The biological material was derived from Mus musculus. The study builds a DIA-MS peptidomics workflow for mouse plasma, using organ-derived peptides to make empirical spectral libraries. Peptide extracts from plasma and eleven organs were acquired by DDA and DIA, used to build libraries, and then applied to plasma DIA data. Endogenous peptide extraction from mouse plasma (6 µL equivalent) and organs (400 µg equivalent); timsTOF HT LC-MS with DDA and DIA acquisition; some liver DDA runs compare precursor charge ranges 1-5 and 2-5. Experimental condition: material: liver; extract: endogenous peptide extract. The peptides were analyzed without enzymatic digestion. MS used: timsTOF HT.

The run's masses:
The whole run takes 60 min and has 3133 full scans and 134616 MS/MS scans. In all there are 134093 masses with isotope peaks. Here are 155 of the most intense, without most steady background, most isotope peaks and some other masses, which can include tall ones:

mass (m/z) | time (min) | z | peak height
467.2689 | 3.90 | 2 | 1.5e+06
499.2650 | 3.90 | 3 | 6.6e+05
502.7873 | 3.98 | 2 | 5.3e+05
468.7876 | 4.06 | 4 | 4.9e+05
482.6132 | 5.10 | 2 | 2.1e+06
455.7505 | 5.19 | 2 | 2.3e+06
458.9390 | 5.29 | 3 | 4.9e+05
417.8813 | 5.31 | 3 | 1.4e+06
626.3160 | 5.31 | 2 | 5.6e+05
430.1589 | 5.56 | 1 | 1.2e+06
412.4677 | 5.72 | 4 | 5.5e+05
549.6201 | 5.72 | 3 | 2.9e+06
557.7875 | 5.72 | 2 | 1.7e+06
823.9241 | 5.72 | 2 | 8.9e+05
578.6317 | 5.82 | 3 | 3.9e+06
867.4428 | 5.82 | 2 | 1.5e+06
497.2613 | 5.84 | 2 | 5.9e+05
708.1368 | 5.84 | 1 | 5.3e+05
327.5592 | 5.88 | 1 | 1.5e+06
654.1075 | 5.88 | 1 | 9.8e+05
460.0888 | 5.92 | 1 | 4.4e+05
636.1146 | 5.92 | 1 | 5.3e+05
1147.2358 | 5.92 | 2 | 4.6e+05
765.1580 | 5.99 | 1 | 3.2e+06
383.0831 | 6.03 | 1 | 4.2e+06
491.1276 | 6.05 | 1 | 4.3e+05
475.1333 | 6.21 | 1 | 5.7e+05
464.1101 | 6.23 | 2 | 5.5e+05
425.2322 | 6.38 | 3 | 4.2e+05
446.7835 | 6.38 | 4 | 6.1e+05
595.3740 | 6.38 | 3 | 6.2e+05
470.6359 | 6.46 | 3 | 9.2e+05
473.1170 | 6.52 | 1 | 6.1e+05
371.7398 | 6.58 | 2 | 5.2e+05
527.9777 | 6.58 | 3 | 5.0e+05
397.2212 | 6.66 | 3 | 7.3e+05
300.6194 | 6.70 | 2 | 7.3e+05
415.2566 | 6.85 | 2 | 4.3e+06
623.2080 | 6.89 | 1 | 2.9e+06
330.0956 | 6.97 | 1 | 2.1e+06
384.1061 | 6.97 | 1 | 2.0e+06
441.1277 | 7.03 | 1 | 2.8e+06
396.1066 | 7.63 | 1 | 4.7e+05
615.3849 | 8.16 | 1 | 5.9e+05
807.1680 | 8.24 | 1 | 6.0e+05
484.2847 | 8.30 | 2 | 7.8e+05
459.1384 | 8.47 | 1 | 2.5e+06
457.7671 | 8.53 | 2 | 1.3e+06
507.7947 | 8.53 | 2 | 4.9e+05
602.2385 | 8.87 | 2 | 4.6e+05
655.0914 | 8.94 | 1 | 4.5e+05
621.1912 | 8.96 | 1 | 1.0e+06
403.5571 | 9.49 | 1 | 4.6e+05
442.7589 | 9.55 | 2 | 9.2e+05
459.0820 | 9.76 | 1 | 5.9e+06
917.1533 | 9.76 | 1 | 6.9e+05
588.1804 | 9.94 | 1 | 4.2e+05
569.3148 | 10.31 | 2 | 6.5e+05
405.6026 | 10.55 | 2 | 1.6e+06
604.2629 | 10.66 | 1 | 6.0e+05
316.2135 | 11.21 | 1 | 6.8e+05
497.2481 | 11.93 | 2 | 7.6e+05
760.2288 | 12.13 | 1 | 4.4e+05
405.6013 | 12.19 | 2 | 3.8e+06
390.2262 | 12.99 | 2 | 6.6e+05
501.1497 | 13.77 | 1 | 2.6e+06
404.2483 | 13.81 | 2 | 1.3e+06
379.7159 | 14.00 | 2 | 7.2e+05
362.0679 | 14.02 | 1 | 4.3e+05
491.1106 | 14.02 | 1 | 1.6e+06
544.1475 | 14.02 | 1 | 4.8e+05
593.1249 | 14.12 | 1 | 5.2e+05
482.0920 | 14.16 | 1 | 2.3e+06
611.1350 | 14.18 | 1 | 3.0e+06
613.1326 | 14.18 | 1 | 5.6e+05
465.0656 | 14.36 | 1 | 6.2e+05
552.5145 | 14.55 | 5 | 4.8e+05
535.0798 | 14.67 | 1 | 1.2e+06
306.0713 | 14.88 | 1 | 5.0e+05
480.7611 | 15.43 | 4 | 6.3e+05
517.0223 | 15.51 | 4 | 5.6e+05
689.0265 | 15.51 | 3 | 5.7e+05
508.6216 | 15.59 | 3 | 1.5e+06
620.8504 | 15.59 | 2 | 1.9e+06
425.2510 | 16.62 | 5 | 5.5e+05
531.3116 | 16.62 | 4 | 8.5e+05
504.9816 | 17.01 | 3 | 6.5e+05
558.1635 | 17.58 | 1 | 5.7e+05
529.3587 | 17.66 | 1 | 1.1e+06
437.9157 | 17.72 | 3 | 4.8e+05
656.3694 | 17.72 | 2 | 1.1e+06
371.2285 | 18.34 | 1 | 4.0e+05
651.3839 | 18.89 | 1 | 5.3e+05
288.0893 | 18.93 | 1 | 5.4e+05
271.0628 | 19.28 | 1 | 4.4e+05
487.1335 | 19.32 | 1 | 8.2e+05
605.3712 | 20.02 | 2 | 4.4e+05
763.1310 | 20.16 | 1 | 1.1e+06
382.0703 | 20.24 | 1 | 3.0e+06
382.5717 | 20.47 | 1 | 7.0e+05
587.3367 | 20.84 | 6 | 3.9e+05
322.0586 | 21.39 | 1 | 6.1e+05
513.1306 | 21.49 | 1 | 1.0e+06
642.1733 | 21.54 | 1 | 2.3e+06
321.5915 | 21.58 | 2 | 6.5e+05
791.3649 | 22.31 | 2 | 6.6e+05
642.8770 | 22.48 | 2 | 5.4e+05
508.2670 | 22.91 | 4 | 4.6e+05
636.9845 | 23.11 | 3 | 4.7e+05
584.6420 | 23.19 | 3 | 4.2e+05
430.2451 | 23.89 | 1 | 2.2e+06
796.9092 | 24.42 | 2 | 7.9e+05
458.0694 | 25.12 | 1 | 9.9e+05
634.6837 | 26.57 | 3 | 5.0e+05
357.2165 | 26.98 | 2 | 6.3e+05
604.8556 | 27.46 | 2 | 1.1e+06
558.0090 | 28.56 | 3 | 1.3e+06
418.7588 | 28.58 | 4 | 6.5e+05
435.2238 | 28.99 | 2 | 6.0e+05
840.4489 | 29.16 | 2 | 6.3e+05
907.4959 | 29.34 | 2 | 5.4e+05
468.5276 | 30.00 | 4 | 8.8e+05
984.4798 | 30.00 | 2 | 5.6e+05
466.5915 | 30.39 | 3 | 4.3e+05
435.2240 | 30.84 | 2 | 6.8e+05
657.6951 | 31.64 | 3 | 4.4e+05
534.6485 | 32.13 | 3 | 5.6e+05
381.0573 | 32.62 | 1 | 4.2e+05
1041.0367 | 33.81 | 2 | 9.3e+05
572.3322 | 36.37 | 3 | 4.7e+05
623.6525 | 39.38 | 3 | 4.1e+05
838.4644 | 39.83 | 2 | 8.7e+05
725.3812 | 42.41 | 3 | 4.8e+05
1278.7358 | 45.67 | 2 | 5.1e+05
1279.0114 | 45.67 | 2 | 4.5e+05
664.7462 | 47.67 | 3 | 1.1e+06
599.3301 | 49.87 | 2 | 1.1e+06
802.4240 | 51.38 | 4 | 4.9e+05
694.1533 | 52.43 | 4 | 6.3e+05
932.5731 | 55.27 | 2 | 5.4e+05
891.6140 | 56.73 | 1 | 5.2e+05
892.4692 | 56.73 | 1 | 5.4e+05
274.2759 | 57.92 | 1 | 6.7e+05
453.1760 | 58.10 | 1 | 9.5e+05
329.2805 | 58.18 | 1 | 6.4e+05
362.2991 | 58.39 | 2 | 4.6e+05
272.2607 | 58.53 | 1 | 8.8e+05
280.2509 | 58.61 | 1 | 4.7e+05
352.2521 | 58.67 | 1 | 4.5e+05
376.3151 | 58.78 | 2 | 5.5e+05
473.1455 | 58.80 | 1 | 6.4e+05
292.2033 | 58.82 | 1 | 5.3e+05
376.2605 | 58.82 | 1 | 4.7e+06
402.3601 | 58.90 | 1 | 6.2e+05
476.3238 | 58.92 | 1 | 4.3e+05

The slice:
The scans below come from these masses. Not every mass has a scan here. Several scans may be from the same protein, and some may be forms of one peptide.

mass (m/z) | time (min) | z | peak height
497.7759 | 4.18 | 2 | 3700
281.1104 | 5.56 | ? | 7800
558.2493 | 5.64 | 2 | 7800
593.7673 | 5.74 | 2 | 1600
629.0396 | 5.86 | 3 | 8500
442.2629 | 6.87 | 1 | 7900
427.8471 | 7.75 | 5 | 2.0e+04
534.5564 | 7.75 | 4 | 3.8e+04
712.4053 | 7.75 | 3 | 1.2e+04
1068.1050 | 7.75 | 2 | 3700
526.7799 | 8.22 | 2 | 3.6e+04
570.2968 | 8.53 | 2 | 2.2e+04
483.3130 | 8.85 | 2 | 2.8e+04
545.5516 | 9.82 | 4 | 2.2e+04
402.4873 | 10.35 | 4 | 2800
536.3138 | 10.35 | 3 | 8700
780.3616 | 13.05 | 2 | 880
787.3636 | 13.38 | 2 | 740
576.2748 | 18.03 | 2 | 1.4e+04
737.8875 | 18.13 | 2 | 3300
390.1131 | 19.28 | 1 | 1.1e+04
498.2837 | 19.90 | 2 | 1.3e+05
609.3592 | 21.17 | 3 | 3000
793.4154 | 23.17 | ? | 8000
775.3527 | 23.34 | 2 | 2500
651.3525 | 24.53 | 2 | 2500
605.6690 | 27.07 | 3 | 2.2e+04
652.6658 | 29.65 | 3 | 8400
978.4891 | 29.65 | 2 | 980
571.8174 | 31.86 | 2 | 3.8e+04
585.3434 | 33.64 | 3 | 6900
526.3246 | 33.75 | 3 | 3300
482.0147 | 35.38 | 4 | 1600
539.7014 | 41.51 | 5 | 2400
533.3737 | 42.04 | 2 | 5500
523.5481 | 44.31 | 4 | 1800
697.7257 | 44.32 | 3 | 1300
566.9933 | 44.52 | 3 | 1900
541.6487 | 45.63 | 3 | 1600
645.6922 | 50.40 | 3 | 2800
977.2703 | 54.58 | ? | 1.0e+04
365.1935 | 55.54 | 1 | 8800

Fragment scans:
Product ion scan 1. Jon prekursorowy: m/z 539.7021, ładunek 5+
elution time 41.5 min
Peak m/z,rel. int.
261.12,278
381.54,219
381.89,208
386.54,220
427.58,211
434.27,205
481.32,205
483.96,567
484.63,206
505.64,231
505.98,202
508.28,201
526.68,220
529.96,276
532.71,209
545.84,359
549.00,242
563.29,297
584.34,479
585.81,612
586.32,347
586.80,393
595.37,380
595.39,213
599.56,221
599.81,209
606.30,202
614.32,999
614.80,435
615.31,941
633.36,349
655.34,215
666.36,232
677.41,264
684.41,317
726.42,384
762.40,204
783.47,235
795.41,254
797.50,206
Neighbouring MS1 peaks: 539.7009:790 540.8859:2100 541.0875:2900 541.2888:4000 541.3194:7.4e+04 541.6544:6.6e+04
Explained peaks: 481.32 [y8^2], 545.84 [y9^2 +E], 595.37 [y10^2 +V], 483.96 [y12^3 +PY], 585.81 [b11-H2O^2], 614.32 [b12-H2O^2], 614.80 [b12-NH3^2]
Shortlist:
- QPGSQRKPPPDGPYVEVVRTVLKF (60%)
- something unlisted (40%)

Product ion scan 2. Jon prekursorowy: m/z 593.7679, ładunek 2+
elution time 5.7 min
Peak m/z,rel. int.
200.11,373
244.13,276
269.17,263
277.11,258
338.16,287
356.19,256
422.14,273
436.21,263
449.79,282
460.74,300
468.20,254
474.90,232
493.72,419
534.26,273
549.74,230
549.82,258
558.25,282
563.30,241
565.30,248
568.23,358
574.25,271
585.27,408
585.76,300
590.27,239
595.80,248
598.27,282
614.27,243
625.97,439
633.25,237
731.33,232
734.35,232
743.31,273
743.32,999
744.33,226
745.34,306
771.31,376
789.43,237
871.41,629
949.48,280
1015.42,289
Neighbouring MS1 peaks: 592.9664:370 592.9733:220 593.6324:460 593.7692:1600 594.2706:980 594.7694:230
Explained peaks: 356.19 [y3 +SLH], 614.27 [y5 +EE], 743.32 [y6 +E], 871.41 [y7 +K], 436.21 [y7^2], 493.72 [y8^2 +D], 558.25 [y9^2 +E], 549.74 [y9-NH3^2]
Shortlist:
- AEDKEEESLH (99%)

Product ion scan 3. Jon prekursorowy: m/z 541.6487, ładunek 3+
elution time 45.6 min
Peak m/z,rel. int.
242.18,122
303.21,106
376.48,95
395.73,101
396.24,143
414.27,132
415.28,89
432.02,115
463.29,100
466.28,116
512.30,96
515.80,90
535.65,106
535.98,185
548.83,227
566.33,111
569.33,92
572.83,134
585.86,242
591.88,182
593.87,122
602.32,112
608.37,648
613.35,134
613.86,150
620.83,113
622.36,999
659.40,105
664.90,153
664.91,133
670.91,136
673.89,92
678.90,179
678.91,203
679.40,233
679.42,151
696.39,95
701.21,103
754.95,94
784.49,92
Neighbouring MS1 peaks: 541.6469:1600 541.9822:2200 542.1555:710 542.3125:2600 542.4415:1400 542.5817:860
Explained peaks: 512.30 [y9^2], 414.27 [b4], 548.83 [b10^2], 622.36 [b11^2 +F], 678.90 [b12^2 +I], 535.65 [precursor-H2O^3], 535.98 [precursor-H2O^3 iso1], 679.40 [b12^2 iso1]
Shortlist:
- ATIKWKSPAIFIFT (90%)

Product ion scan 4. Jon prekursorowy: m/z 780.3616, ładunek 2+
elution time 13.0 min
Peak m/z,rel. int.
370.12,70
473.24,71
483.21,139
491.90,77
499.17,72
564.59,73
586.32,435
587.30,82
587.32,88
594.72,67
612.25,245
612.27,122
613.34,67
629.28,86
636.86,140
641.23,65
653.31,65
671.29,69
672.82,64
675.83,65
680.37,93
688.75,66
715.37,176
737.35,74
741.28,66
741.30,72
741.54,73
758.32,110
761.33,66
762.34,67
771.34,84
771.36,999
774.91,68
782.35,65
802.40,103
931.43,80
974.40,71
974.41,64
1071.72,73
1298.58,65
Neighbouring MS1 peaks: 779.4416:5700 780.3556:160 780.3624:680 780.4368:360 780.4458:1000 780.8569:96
Explained peaks: 586.32 [y6], 715.37 [y7 +E], 802.40 [y8 +S], 931.43 [y9 +E], 629.28 [b5], 758.32 [b6 +E], 974.40 [b8 +SE], 1298.58 [b12], 370.12 [b3-NH3], 499.17 [b4-NH3], 612.25 [b5-NH3], 741.30 [b6-NH3], 771.36 [precursor-H2O^2]
Shortlist:
- QEEELESEPGVAKD (90%)

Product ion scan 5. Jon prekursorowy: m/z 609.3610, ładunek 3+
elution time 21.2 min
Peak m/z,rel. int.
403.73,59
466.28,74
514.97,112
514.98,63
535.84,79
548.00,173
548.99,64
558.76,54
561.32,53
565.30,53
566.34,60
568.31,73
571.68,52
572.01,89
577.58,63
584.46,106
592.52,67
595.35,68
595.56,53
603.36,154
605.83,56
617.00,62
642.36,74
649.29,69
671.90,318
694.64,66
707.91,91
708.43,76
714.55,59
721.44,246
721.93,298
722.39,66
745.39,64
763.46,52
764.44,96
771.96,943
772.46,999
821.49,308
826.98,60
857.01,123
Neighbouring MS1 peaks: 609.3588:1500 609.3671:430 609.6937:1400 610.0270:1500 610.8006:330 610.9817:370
Explained peaks: 535.84 [y9^2], 671.90 [y12^2 +NSA], 721.44 [y13^2 +V], 771.96 [y14^2 +T], 514.97 [y14^3], 821.49 [y15^2 +V], 548.00 [y15^3], 857.01 [y16^2 +A], 571.68 [y16^3], 603.36 [precursor-H2O^3], 572.01 [y16^3 iso1], 721.93 [y13^2 iso1], 772.46 [y14^2 iso1]
Shortlist:
- (+42.01)-AAVTVNSAKRGLRAELK (90%)

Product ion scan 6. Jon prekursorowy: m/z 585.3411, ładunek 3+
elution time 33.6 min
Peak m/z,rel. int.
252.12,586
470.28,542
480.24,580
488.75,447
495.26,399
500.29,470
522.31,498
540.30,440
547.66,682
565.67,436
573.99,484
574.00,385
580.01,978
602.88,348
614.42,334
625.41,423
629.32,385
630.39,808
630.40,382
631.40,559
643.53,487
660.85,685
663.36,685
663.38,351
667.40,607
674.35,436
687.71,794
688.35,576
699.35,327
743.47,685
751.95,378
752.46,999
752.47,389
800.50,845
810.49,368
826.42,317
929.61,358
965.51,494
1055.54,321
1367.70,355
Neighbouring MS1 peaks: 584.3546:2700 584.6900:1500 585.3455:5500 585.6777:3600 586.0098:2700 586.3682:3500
Explained peaks: 630.39 [y6], 743.47 [y7 +L], 800.50 [y8 +G], 602.88 [y11^2 +LYK], 751.95 [y15^2], 663.36 [b7], 826.42 [b8 +Y]
Shortlist:
- NHGIAGLYKGLGATLLR (90%)

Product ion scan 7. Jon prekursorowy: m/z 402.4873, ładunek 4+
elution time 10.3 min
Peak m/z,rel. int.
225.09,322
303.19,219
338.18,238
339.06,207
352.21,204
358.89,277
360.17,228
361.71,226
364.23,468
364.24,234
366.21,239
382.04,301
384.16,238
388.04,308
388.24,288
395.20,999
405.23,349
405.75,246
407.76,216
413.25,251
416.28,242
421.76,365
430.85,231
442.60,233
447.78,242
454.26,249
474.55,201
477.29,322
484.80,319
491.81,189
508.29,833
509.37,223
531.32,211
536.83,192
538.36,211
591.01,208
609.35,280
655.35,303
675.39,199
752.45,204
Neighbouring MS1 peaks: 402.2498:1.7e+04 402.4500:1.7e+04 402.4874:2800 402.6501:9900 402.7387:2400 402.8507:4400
Explained peaks: 338.18 [y2 +YR], 395.20 [y3 +G], 508.29 [y4 +L], 655.35 [y5 +F], 364.23 [b6^2]
Shortlist:
- TKVRKNQPFLGYR (90%)

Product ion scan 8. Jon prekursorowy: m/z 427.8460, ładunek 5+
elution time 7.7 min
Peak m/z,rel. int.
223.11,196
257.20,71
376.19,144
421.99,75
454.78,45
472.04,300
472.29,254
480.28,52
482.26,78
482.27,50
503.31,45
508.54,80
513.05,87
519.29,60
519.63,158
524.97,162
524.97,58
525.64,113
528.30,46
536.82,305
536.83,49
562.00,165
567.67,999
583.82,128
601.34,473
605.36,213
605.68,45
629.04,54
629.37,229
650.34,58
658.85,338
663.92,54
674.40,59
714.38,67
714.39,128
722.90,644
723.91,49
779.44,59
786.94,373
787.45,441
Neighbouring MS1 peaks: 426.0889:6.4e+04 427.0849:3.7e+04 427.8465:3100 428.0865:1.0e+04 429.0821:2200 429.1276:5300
Explained peaks: 376.19 [y3 +SNR], 674.40 [y6 +VAK], 480.28 [y8^2 +ER], 536.82 [y9^2 +L], 601.34 [y10^2 +E], 658.85 [y11^2 +D], 722.90 [y12^2 +K], 482.27 [y12^3], 786.94 [y13^2 +K], 524.97 [y13^3], 567.67 [y14^3 +K], 605.36 [y15^3 +I], 629.04 [y16^3 +A], 528.30 [y9-NH3^2], 650.34 [y11-NH3^2], 714.38 [y12-NH3^2], 223.11 [a2], 787.45 [y13^2 iso1]
Shortlist:
- SYAIKKKDELERVAKSNR (99%)

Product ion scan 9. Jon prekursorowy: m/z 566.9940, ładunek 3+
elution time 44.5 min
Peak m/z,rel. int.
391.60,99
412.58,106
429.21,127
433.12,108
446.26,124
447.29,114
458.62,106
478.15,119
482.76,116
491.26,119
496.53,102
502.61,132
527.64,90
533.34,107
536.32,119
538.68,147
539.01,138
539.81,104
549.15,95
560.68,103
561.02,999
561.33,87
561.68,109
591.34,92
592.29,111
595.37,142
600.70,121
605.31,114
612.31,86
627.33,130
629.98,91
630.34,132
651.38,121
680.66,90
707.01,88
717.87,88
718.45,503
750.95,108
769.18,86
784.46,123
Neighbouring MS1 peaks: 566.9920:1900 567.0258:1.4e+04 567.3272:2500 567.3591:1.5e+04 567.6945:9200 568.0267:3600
Explained peaks: 718.45 [y6], 784.46 [y13^2], 591.34 [b5], 491.26 [b8^2 +FKD]
Shortlist:
- MALKFFKDPLTFLK (60%)
- something unlisted (40%)

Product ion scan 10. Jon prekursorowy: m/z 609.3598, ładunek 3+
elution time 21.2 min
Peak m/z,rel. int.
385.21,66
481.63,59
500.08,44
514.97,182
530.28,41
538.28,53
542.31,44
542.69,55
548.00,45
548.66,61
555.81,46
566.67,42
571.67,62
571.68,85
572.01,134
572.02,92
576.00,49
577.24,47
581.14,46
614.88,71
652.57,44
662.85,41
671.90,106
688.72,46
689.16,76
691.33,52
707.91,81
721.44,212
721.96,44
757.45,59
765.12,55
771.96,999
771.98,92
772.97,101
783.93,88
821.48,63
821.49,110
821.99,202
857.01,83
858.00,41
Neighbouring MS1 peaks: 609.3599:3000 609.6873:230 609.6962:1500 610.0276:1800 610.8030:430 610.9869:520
Same precursor as scan 5 and at about the same time. Recurring here: scan 5's y12^2, y13^2, y14^2, y14^3, y15^2, y15^3, y16^2 and y16^3.
Explained peaks: 614.88 [y11^2], 671.90 [y12^2 +N], 721.44 [y13^2 +V], 771.96 [y14^2 +T], 514.97 [y14^3], 821.49 [y15^2 +V], 548.00 [y15^3], 857.01 [y16^2 +A], 571.68 [y16^3], 385.21 [b4], 783.93 [b15^2], 572.01 [y16^3 iso1], 821.99 [y15^2 iso1]
Shortlist:
- (+42.01)-AAVTVNSAKRGLRAELK (90%)

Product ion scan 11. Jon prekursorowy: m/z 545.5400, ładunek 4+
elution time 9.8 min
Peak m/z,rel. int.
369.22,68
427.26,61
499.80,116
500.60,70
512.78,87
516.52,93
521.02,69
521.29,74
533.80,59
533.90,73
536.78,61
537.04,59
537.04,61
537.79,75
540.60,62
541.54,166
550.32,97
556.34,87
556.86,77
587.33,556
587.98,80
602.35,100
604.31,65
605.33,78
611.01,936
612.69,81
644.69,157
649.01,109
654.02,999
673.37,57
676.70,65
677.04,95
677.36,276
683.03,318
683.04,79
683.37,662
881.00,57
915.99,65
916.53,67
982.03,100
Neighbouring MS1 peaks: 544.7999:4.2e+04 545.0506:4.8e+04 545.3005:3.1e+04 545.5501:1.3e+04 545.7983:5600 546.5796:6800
Explained peaks: 499.80 [b8^2], 556.34 [b9^2 +L], 587.33 [b15^3], 915.99 [b16^2 +A], 611.01 [b16^3], 654.02 [b17^3 +E], 683.03 [b18^3 +S], 369.22 [b6-NH3^2], 683.37 [b18^3 iso1]
Shortlist:
- KVRKNQPFLGYRGSQAESN (90%)

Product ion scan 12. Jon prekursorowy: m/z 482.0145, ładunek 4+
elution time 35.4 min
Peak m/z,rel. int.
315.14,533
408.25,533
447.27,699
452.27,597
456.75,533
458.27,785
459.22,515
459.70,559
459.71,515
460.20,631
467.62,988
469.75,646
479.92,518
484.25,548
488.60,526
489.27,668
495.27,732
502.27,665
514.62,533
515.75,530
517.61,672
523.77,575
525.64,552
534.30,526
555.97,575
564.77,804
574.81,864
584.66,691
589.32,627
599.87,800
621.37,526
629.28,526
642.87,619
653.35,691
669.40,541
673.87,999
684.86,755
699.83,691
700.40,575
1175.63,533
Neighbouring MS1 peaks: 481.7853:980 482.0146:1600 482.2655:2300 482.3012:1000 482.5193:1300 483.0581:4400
Explained peaks: nothing assigned
Shortlist: unidentified

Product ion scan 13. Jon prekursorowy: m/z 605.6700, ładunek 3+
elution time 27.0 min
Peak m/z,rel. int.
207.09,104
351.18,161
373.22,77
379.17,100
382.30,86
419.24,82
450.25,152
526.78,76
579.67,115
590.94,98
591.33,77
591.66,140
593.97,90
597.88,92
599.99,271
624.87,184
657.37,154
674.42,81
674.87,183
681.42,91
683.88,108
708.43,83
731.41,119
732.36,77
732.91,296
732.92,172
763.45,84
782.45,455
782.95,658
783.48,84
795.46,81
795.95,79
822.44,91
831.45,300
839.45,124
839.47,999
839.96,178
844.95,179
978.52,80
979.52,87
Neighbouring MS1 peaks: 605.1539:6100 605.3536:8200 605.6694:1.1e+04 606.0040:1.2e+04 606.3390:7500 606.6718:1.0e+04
Explained peaks: 419.24 [y6^2], 526.78 [y8^2 +TN], 732.91 [y12^2], 782.45 [y13^2 +V], 839.47 [y14^2 +N], 351.18 [b3 +HNV], 450.25 [b4 +V], 763.45 [b7 +LLS], 978.52 [b9 +TN], 657.37 [y5-NH3], 674.87 [y11-NH3^2], 373.22 [b7-H2O^2], 599.99 [precursor-NH3^3], 782.95 [y13^2 iso1]
Shortlist:
- HNVVLLSTNYLETRR (90%)

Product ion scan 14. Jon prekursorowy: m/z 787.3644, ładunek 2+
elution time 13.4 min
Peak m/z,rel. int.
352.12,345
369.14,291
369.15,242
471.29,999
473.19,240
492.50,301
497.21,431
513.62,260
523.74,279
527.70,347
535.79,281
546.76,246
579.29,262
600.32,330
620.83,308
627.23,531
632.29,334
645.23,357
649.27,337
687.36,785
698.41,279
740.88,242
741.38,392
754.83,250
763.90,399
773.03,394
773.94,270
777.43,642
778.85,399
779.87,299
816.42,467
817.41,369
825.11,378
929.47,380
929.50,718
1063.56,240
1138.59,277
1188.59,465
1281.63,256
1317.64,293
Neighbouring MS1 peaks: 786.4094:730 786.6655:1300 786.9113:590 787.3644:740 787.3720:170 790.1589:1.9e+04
Explained peaks: 471.29 [y5], 687.36 [y7 +SE], 816.42 [y8 +E], 929.50 [y9 +L], 645.23 [b5], 369.14 [b3-H2O], 627.23 [b5-H2O], 778.85 [precursor-NH3^2]
Shortlist:
- EQEEELESEPGVAK (90%)

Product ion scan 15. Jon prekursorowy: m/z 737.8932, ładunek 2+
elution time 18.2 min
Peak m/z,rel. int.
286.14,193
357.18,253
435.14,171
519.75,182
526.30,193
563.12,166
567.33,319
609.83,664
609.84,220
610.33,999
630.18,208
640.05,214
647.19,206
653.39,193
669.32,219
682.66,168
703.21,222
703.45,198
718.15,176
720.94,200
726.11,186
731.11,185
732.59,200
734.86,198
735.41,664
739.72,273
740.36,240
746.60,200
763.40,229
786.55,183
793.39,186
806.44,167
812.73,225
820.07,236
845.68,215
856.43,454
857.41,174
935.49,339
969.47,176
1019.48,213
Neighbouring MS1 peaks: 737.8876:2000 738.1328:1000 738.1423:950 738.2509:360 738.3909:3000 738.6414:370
Explained peaks: 567.33 [y5], 735.41 [y7 +PA], 806.44 [y8 +A], 935.49 [y9 +E], 609.83 [y12^2 +PSV], 669.32 [b7], 740.36 [b8 +A], 610.33 [y12^2 iso1]
Shortlist:
- GAQPSVEAPAPPRPT (90%)

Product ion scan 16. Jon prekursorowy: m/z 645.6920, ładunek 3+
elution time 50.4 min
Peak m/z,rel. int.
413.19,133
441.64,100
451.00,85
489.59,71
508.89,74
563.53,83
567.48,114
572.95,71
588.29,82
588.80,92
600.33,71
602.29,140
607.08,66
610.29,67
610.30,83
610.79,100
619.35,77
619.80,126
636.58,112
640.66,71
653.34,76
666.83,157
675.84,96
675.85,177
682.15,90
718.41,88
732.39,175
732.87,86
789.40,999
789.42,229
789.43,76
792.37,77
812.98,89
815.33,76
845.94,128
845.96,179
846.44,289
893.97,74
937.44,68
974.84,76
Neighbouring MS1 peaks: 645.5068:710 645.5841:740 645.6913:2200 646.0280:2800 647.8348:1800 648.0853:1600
Explained peaks: 937.44 [b9], 675.85 [b13^2], 732.39 [b14^2 +L], 789.40 [b15^2 +N], 845.94 [b16^2 +L], 610.30 [b12-H2O^2], 610.79 [b12-NH3^2], 666.83 [b13-H2O^2], 893.97 [b17-NH3^2]
Shortlist:
- ATLRHDADGQATLLNLLL (90%)

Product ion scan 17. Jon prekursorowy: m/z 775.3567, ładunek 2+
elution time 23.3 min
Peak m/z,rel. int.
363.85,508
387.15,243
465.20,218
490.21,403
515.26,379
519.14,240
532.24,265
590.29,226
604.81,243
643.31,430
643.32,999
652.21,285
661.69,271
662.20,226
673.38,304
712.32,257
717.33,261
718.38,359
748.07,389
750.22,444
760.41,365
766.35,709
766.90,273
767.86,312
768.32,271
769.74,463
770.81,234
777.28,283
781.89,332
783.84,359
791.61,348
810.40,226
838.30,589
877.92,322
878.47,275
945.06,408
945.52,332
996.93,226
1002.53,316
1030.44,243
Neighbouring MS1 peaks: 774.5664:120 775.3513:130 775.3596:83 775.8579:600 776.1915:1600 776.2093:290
Explained peaks: 515.26 [y5], 643.31 [y6 +Q], 387.15 [b3 +QEE], 777.28 [b6-NH3], 766.35 [precursor-H2O^2]
Shortlist:
- QEEMEFIQRGGPE (90%)

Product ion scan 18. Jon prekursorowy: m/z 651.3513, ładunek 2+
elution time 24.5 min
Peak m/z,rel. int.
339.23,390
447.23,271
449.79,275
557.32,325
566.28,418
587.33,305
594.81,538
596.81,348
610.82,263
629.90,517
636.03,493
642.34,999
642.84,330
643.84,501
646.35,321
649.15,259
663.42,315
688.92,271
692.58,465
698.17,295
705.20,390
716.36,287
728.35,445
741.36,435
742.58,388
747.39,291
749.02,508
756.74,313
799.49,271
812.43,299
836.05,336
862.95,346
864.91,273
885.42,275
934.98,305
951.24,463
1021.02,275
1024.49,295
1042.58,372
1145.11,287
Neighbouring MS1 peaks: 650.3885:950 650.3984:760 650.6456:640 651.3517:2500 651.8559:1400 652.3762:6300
Explained peaks: 1024.49 [b9-H2O], 642.34 [precursor-H2O^2], 642.84 [precursor-NH3^2]
Shortlist:
- EQDIKEDIAKL (60%)
- something unlisted (40%)

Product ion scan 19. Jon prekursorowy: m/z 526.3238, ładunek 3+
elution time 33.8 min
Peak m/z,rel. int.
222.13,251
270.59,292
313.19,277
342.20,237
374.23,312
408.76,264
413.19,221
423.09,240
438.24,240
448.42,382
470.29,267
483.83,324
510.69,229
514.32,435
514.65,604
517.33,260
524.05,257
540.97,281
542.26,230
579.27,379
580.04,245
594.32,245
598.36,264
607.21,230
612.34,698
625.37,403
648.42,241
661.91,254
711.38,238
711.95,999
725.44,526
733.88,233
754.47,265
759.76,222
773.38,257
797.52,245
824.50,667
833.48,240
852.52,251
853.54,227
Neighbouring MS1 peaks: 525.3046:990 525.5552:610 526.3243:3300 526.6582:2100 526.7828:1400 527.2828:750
Explained peaks: 625.37 [y5], 313.19 [y5^2], 852.52 [y7 +VK], 612.34 [b5], 725.44 [b6 +L], 824.50 [b7 +V], 517.33 [b9-H2O^2], 342.20 [internal DLL]
Shortlist:
- RLNDLLVKVLEKH (90%)

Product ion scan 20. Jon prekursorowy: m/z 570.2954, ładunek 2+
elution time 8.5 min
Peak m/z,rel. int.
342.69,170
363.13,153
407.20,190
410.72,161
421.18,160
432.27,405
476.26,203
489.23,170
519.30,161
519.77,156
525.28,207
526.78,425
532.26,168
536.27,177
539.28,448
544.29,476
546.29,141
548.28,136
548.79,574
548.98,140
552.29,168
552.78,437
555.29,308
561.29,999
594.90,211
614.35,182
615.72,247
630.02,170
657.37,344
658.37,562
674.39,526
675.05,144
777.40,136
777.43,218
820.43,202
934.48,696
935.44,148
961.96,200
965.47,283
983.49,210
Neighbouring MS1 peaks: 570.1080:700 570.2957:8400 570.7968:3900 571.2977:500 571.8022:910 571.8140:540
Explained peaks: 432.27 [y3 +TRR], 674.39 [y5 +LE], 476.26 [y7^2 +NY], 526.78 [y8^2 +T], 965.47 [b8], 544.29 [y4-NH3], 657.37 [y5-NH3], 820.43 [y6-NH3], 410.72 [y6-NH3^2], 934.48 [y7-NH3], 561.29 [precursor-H2O^2]
Shortlist:
- STNYLETRR (99%)

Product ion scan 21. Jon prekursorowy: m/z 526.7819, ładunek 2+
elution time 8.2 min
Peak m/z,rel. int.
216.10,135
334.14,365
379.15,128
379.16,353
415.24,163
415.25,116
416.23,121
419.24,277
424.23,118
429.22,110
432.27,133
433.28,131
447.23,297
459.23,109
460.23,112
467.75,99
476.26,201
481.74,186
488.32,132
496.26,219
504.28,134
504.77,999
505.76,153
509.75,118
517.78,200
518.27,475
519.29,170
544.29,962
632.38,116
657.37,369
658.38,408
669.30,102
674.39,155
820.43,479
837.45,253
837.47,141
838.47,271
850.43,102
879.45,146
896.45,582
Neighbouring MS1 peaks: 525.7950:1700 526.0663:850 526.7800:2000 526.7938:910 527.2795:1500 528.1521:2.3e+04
Relative to scan 20, this peptide measures about 87.03 Da lighter. Recurring here: that scan's y3, y5 and y7^2.
Explained peaks: 432.27 [y3 +TRR], 674.39 [y5 +LE], 837.45 [y6 +Y], 419.24 [y6^2], 476.26 [y7^2 +N], 216.10 [b2 +TN], 379.16 [b3 +Y], 415.24 [y3-NH3], 544.29 [y4-NH3], 657.37 [y5-NH3], 820.43 [y6-NH3], 467.75 [y7-NH3^2], 517.78 [precursor-H2O^2], 518.27 [precursor-NH3^2]
Shortlist:
- TNYLETRR (99%)

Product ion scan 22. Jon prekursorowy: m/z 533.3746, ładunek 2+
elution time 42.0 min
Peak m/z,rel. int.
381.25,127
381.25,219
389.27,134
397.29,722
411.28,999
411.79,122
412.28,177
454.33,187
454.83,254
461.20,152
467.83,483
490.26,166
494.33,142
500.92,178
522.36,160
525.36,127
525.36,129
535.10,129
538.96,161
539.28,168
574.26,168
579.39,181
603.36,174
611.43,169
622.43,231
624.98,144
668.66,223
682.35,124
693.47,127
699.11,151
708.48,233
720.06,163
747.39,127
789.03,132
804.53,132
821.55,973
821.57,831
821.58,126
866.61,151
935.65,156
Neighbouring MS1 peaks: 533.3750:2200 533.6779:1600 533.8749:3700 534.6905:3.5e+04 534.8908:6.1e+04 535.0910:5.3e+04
Explained peaks: 866.61 [y8], 708.48 [b7], 821.57 [b8 +L], 411.28 [b8^2], 467.83 [b9^2 +L], 804.53 [b8-NH3], 381.25 [internal LPLG], 494.33 [internal PLGLL]
Shortlist:
- KAKLPLGLLL (90%)

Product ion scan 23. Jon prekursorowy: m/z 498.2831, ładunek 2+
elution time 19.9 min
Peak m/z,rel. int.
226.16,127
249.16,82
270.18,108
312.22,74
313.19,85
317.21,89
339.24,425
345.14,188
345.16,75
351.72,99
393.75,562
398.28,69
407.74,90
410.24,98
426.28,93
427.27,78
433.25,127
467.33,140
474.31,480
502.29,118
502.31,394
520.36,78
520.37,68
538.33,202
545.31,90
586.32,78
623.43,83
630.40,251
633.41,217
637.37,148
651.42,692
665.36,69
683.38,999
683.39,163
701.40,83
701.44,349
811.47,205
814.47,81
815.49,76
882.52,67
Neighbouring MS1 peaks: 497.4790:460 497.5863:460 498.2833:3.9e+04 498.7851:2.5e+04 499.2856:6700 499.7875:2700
Explained peaks: 345.14 [y2 +YY], 586.32 [y4 +KL], 683.38 [y5 +P], 811.47 [y6 +K], 882.52 [y7 +A], 313.19 [b3 +(+42.01)-AAK], 410.24 [b4 +P], 538.33 [b5 +K], 651.42 [b6 +L], 814.47 [b7 +Y], 407.74 [b7^2], 433.25 [y7-NH3^2], 633.41 [b6-H2O], 317.21 [b6-H2O^2], 623.43 [a6], 226.16 [internal KP], 339.24 [internal PKL], 467.33 [internal KPKL], 502.31 [internal PKLY]
Shortlist:
- (+42.01)-AAKPKLYY (99%)

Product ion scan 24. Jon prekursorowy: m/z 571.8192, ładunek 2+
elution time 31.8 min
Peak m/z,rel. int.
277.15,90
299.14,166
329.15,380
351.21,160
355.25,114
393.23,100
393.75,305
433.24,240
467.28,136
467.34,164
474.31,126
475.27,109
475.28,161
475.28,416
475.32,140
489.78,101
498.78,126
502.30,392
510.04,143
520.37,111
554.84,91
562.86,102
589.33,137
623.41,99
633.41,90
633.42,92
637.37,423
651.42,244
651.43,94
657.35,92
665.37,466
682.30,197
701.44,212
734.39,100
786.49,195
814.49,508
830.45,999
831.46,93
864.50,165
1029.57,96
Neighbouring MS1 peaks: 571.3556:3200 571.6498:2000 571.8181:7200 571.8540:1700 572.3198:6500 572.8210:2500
Compared with scan 23, the neutral mass is about 147.07 Da heavier. Shared peaks include scan 23's b6 and b7. Shifted by that mass: that scan's y5 to 830.45 (y6 here), y7 to 1029.57 (y8 here).
Explained peaks: 329.15 [y2 +YF], 830.45 [y6], 1029.57 [y8 +AK], 651.42 [b6], 814.49 [b7 +Y], 633.41 [b6-H2O], 786.49 [a7], 467.34 [internal KPKL], 502.30 [internal PKLY], 665.37 [internal PKLYY]
Shortlist:
- (+42.01)-AAKPKLYYF (99%)

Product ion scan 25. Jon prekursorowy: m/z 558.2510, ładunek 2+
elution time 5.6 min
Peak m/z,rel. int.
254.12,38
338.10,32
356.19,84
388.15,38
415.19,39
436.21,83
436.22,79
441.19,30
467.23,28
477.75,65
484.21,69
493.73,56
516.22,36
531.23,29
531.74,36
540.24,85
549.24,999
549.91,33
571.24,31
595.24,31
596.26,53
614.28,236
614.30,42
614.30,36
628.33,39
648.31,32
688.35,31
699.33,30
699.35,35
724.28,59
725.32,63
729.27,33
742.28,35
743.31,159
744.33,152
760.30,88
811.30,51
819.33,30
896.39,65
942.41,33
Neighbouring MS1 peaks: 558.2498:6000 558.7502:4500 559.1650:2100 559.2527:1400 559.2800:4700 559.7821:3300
Against scan 2, this peptide measures about 71.03 Da lighter. The peaks in common include scan 2's y3, y5, y6, y7^2 and y8^2.
Explained peaks: 356.19 [y3 +SLH], 614.28 [y5 +EE], 743.31 [y6 +E], 436.21 [y7^2 +K], 493.73 [y8^2 +D], 760.30 [b6], 467.23 [y4-H2O], 596.26 [y5-H2O], 725.32 [y6-H2O], 484.21 [b4-H2O], 742.28 [b6-H2O], 942.41 [b8-H2O], 549.24 [precursor-H2O^2]
Shortlist:
- EDKEEESLH (99%)

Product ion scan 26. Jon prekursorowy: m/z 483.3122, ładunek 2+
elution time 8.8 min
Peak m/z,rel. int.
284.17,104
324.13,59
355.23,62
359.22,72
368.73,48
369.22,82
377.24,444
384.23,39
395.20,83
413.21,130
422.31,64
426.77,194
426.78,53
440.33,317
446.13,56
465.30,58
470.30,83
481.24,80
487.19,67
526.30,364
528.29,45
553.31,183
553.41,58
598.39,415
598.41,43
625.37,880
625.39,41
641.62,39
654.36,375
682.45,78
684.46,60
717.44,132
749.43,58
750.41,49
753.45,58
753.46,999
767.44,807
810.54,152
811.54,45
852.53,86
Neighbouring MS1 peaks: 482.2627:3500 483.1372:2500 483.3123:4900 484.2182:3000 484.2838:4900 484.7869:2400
Explained peaks: 284.17 [y2 +KH], 413.21 [y3 +E], 526.30 [y4 +L], 625.37 [y5 +V], 753.46 [y6 +K], 377.24 [y6^2], 852.53 [y7 +V], 426.77 [y7^2], 440.33 [b4], 553.41 [b5 +L], 682.45 [b6 +E], 810.54 [b7 +K], 395.20 [y3-H2O], 368.73 [y6-NH3^2], 422.31 [b4-H2O], 470.30 [internal KVLE]
Shortlist:
- LVKVLEKH (99%)

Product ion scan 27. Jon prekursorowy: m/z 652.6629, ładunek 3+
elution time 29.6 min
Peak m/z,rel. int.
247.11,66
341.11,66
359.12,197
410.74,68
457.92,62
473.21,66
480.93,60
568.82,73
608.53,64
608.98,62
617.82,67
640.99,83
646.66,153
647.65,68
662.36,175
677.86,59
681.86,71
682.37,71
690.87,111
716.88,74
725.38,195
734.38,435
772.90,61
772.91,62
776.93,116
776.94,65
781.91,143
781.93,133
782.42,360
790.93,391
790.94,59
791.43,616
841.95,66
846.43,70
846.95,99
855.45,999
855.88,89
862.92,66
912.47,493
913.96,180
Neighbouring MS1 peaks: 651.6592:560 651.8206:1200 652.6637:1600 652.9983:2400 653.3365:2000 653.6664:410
Explained peaks: 662.36 [b12^2], 690.87 [b13^2 +G], 734.38 [b14^2 +S], 790.93 [b15^2 +L], 855.45 [b16^2 +E], 912.47 [b17^2 +N], 359.12 [y3-NH3], 681.86 [b13-H2O^2], 682.37 [b13-NH3^2], 725.38 [b14-H2O^2], 781.91 [b15-H2O^2], 782.42 [b15-NH3^2], 846.43 [b16-H2O^2], 846.95 [b16-NH3^2], 646.66 [precursor-H2O^3], 791.43 [b15^2 iso1]
Shortlist:
- SKFGIRTPFTTSGSLENN (90%)

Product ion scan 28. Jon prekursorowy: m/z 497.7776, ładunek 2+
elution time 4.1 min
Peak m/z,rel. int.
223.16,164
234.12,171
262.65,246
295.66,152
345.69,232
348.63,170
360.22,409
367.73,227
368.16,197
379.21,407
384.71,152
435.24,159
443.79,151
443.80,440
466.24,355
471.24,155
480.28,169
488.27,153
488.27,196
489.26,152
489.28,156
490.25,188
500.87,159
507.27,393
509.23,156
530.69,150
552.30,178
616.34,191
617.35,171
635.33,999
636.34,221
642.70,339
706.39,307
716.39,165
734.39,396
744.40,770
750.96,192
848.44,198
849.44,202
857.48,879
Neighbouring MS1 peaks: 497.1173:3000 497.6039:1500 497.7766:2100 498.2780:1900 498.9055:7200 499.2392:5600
Explained peaks: 360.22 [y3 +VNK], 488.27 [y4 +Q], 616.34 [y5 +Q], 744.40 [y6 +Q], 857.48 [y7 +I], 379.21 [b3 +HIQ], 507.27 [b4 +Q], 635.33 [b5 +Q], 734.39 [b6 +V], 848.44 [b7 +N], 490.25 [b4-NH3], 716.39 [b6-H2O], 223.16 [a2], 706.39 [a6], 489.26 [precursor-NH3^2], 849.44 [b7 iso1]
Shortlist:
- HIQQQVNK (99%)

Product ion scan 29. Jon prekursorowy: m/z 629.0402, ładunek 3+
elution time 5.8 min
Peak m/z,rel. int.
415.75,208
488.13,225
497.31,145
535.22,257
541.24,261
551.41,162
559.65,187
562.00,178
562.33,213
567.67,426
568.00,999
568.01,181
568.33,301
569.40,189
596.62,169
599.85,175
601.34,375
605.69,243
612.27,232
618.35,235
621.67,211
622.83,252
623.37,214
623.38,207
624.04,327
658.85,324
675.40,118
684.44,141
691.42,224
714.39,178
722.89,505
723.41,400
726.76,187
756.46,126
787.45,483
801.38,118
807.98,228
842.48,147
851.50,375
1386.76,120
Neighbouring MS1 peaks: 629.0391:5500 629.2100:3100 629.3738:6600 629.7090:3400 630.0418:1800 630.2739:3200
Against scan 8, the neutral mass is about 250.09 Da lighter. Recurring here: scan 8's y10^2, y11^2, y12^2 and y14^3.
Explained peaks: 415.75 [y7^2], 601.34 [y10^2 +ELE], 658.85 [y11^2 +D], 722.89 [y12^2 +K], 567.67 [y14^3 +KK], 684.44 [b6], 842.48 [y14-NH3^2], 551.41 [b5-H2O], 623.37 [precursor-NH3^3]
Shortlist:
- AIKKKDELERVAKSNR (90%)

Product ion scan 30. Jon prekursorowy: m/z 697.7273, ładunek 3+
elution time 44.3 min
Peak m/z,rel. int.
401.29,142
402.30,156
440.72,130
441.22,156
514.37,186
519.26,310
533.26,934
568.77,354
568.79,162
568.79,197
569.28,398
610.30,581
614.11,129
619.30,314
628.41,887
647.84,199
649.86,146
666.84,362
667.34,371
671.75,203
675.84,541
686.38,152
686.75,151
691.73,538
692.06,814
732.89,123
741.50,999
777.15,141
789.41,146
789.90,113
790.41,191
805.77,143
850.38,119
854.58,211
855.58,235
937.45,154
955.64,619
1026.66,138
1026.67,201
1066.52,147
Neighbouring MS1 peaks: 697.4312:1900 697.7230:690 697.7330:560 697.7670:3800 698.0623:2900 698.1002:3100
Against scan 16, the neutral mass is about 156.11 Da heavier. The peaks in common include that scan's b9, b13^2 and b15^2.
Explained peaks: 401.29 [y3 +LLR], 514.37 [y4 +L], 628.41 [y5 +N], 741.50 [y6 +L], 854.58 [y7 +L], 955.64 [y8 +T], 1026.67 [y9 +A], 440.72 [b8^2], 937.45 [b9 +G], 533.26 [b10^2 +Q], 568.77 [b11^2 +A], 619.30 [b12^2 +T], 675.84 [b13^2 +L], 789.41 [b15^2 +LN], 610.30 [b12-H2O^2], 666.84 [b13-H2O^2], 667.34 [b13-NH3^2], 691.73 [precursor-H2O^3], 692.06 [precursor-NH3^3], 569.28 [b11^2 iso1]
Shortlist:
- ATLRHDADGQATLLNLLLR (99%)

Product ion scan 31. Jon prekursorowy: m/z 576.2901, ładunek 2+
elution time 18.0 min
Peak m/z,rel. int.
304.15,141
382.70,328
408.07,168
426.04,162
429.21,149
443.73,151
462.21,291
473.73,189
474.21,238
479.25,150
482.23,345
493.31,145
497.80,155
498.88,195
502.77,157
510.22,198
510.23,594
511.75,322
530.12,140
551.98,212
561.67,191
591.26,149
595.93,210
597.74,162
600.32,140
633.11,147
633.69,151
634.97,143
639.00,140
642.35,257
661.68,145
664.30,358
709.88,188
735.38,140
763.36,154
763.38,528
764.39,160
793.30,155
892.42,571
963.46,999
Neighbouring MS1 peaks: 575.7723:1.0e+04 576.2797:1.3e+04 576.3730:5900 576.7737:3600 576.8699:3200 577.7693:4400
Explained peaks: 642.35 [y7], 510.23 [b5], 664.30 [b7 +PG], 763.38 [b8 +V], 892.42 [b9 +E], 963.46 [b10 +A], 482.23 [b10^2], 735.38 [a8]
Shortlist:
- HSSPTPGVEALG (90%)

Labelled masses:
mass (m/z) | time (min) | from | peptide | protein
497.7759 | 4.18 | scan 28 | HIQQQVNK | Sec24a
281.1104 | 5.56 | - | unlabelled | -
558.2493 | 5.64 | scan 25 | EDKEEESLH | Trap1
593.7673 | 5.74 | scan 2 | AEDKEEESLH | Trap1
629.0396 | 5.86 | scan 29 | AIKKKDELERVAKSNR | Rps5
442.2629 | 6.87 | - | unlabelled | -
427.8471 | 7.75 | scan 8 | SYAIKKKDELERVAKSNR | Rps5
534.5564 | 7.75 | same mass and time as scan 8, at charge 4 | SYAIKKKDELERVAKSNR | Rps5
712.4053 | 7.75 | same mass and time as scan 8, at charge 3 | SYAIKKKDELERVAKSNR | Rps5
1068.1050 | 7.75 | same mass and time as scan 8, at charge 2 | SYAIKKKDELERVAKSNR | Rps5
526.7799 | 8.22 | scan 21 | TNYLETRR | Letmd1
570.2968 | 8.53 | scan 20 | STNYLETRR | Letmd1
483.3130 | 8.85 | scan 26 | LVKVLEKH | Trap1
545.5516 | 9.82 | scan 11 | KVRKNQPFLGYRGSQAESN | Slc27a5
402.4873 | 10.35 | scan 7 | TKVRKNQPFLGYR | Slc27a5
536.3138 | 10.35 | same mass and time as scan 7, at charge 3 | TKVRKNQPFLGYR | Slc27a5
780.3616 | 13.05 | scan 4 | QEEELESEPGVAKD | Mtres1
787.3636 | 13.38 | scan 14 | EQEEELESEPGVAK | Mtres1
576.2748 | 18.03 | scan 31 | HSSPTPGVEALG | Slc27a5
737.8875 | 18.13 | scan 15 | GAQPSVEAPAPPRPT | Slc25a22
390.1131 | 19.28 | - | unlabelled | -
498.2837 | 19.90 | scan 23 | (+42.01)-AAKPKLYY | Gsta4
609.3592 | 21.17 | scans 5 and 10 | (+42.01)-AAVTVNSAKRGLRAELK | Mthfs
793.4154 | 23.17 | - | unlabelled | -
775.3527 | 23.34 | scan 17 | QEEMEFIQRGGPE | Kgd4
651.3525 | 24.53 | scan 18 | EQDIKEDIAKL (uncertain) | Trap1, if the peptide is right
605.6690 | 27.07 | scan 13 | HNVVLLSTNYLETRR | Letmd1
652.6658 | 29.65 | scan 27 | SKFGIRTPFTTSGSLENN | Cdo1
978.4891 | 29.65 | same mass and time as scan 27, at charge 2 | SKFGIRTPFTTSGSLENN | Cdo1
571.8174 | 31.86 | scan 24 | (+42.01)-AAKPKLYYF | Gsta4
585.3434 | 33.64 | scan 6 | NHGIAGLYKGLGATLLR | Slc25a22
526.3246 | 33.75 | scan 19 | RLNDLLVKVLEKH | Trap1
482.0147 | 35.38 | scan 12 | unlabelled | -
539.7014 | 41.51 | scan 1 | QPGSQRKPPPDGPYVEVVRTVLKF (uncertain) | Gsta4, if the peptide is right
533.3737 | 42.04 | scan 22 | KAKLPLGLLL | Sec24a
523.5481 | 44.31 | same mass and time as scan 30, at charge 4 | ATLRHDADGQATLLNLLLR | Psmd3
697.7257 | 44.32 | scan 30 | ATLRHDADGQATLLNLLLR | Psmd3
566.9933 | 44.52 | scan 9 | MALKFFKDPLTFLK (uncertain) | Cyp7b1, if the peptide is right
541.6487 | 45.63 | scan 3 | ATIKWKSPAIFIFT | Slc27a5
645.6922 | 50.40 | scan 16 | ATLRHDADGQATLLNLLL | Psmd3
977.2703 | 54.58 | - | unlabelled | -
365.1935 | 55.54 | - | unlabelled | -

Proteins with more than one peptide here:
- Scans 2, 19, 25 and 26: 4 peptides of Heat shock protein 75 kDa, mitochondrial (Trap1, Q9CQN1). These scans cover residues 65-74 and 694-706 of its 706 residues. Scan 18 may belong here too.
- Scans 3, 7, 11 and 31: 4 peptides of Long-chain fatty acid transport protein 5 (Slc27a5, Q4LDG0). These scans cover residues 253-264, 281-294 and 496-515 of its 689 residues.
- Scans 4 and 14: 2 peptides of Mitochondrial transcription rescue factor 1 (Mtres1, Q9CQF4). These scans cover residues 117-131 of its 240 residues.
- Scans 6 and 15: 2 peptides of Mitochondrial glutamate carrier 1 (Slc25a22, Q9D6M3). These scans cover residues 155-169 and 180-196 of its 323 residues.
- Scans 8 and 29: 2 peptides of Small ribosomal subunit protein uS7 (Rps5, P97461). These scans cover residues 187-204 of its 204 residues.
- Scans 13, 20 and 21: 3 peptides of LETM1 domain-containing protein 1 (Letmd1, Q924L1). These scans cover residues 346-360 of its 360 residues.
- Scans 16 and 30: 2 peptides of 26S proteasome non-ATPase regulatory subunit 3 (Psmd3, P14685). These scans cover residues 234-252 of its 530 residues.
- Scans 22 and 28: 2 peptides of Protein transport protein Sec24A (Sec24a, Q3U2P1). These scans cover residues 399-408 and 1083-1090 of its 1090 residues.
- Scans 23 and 24: 2 peptides of Glutathione S-transferase A4 (Gsta4, P24472). These scans cover residues 2-10 of its 222 residues. Scan 1 may belong here too.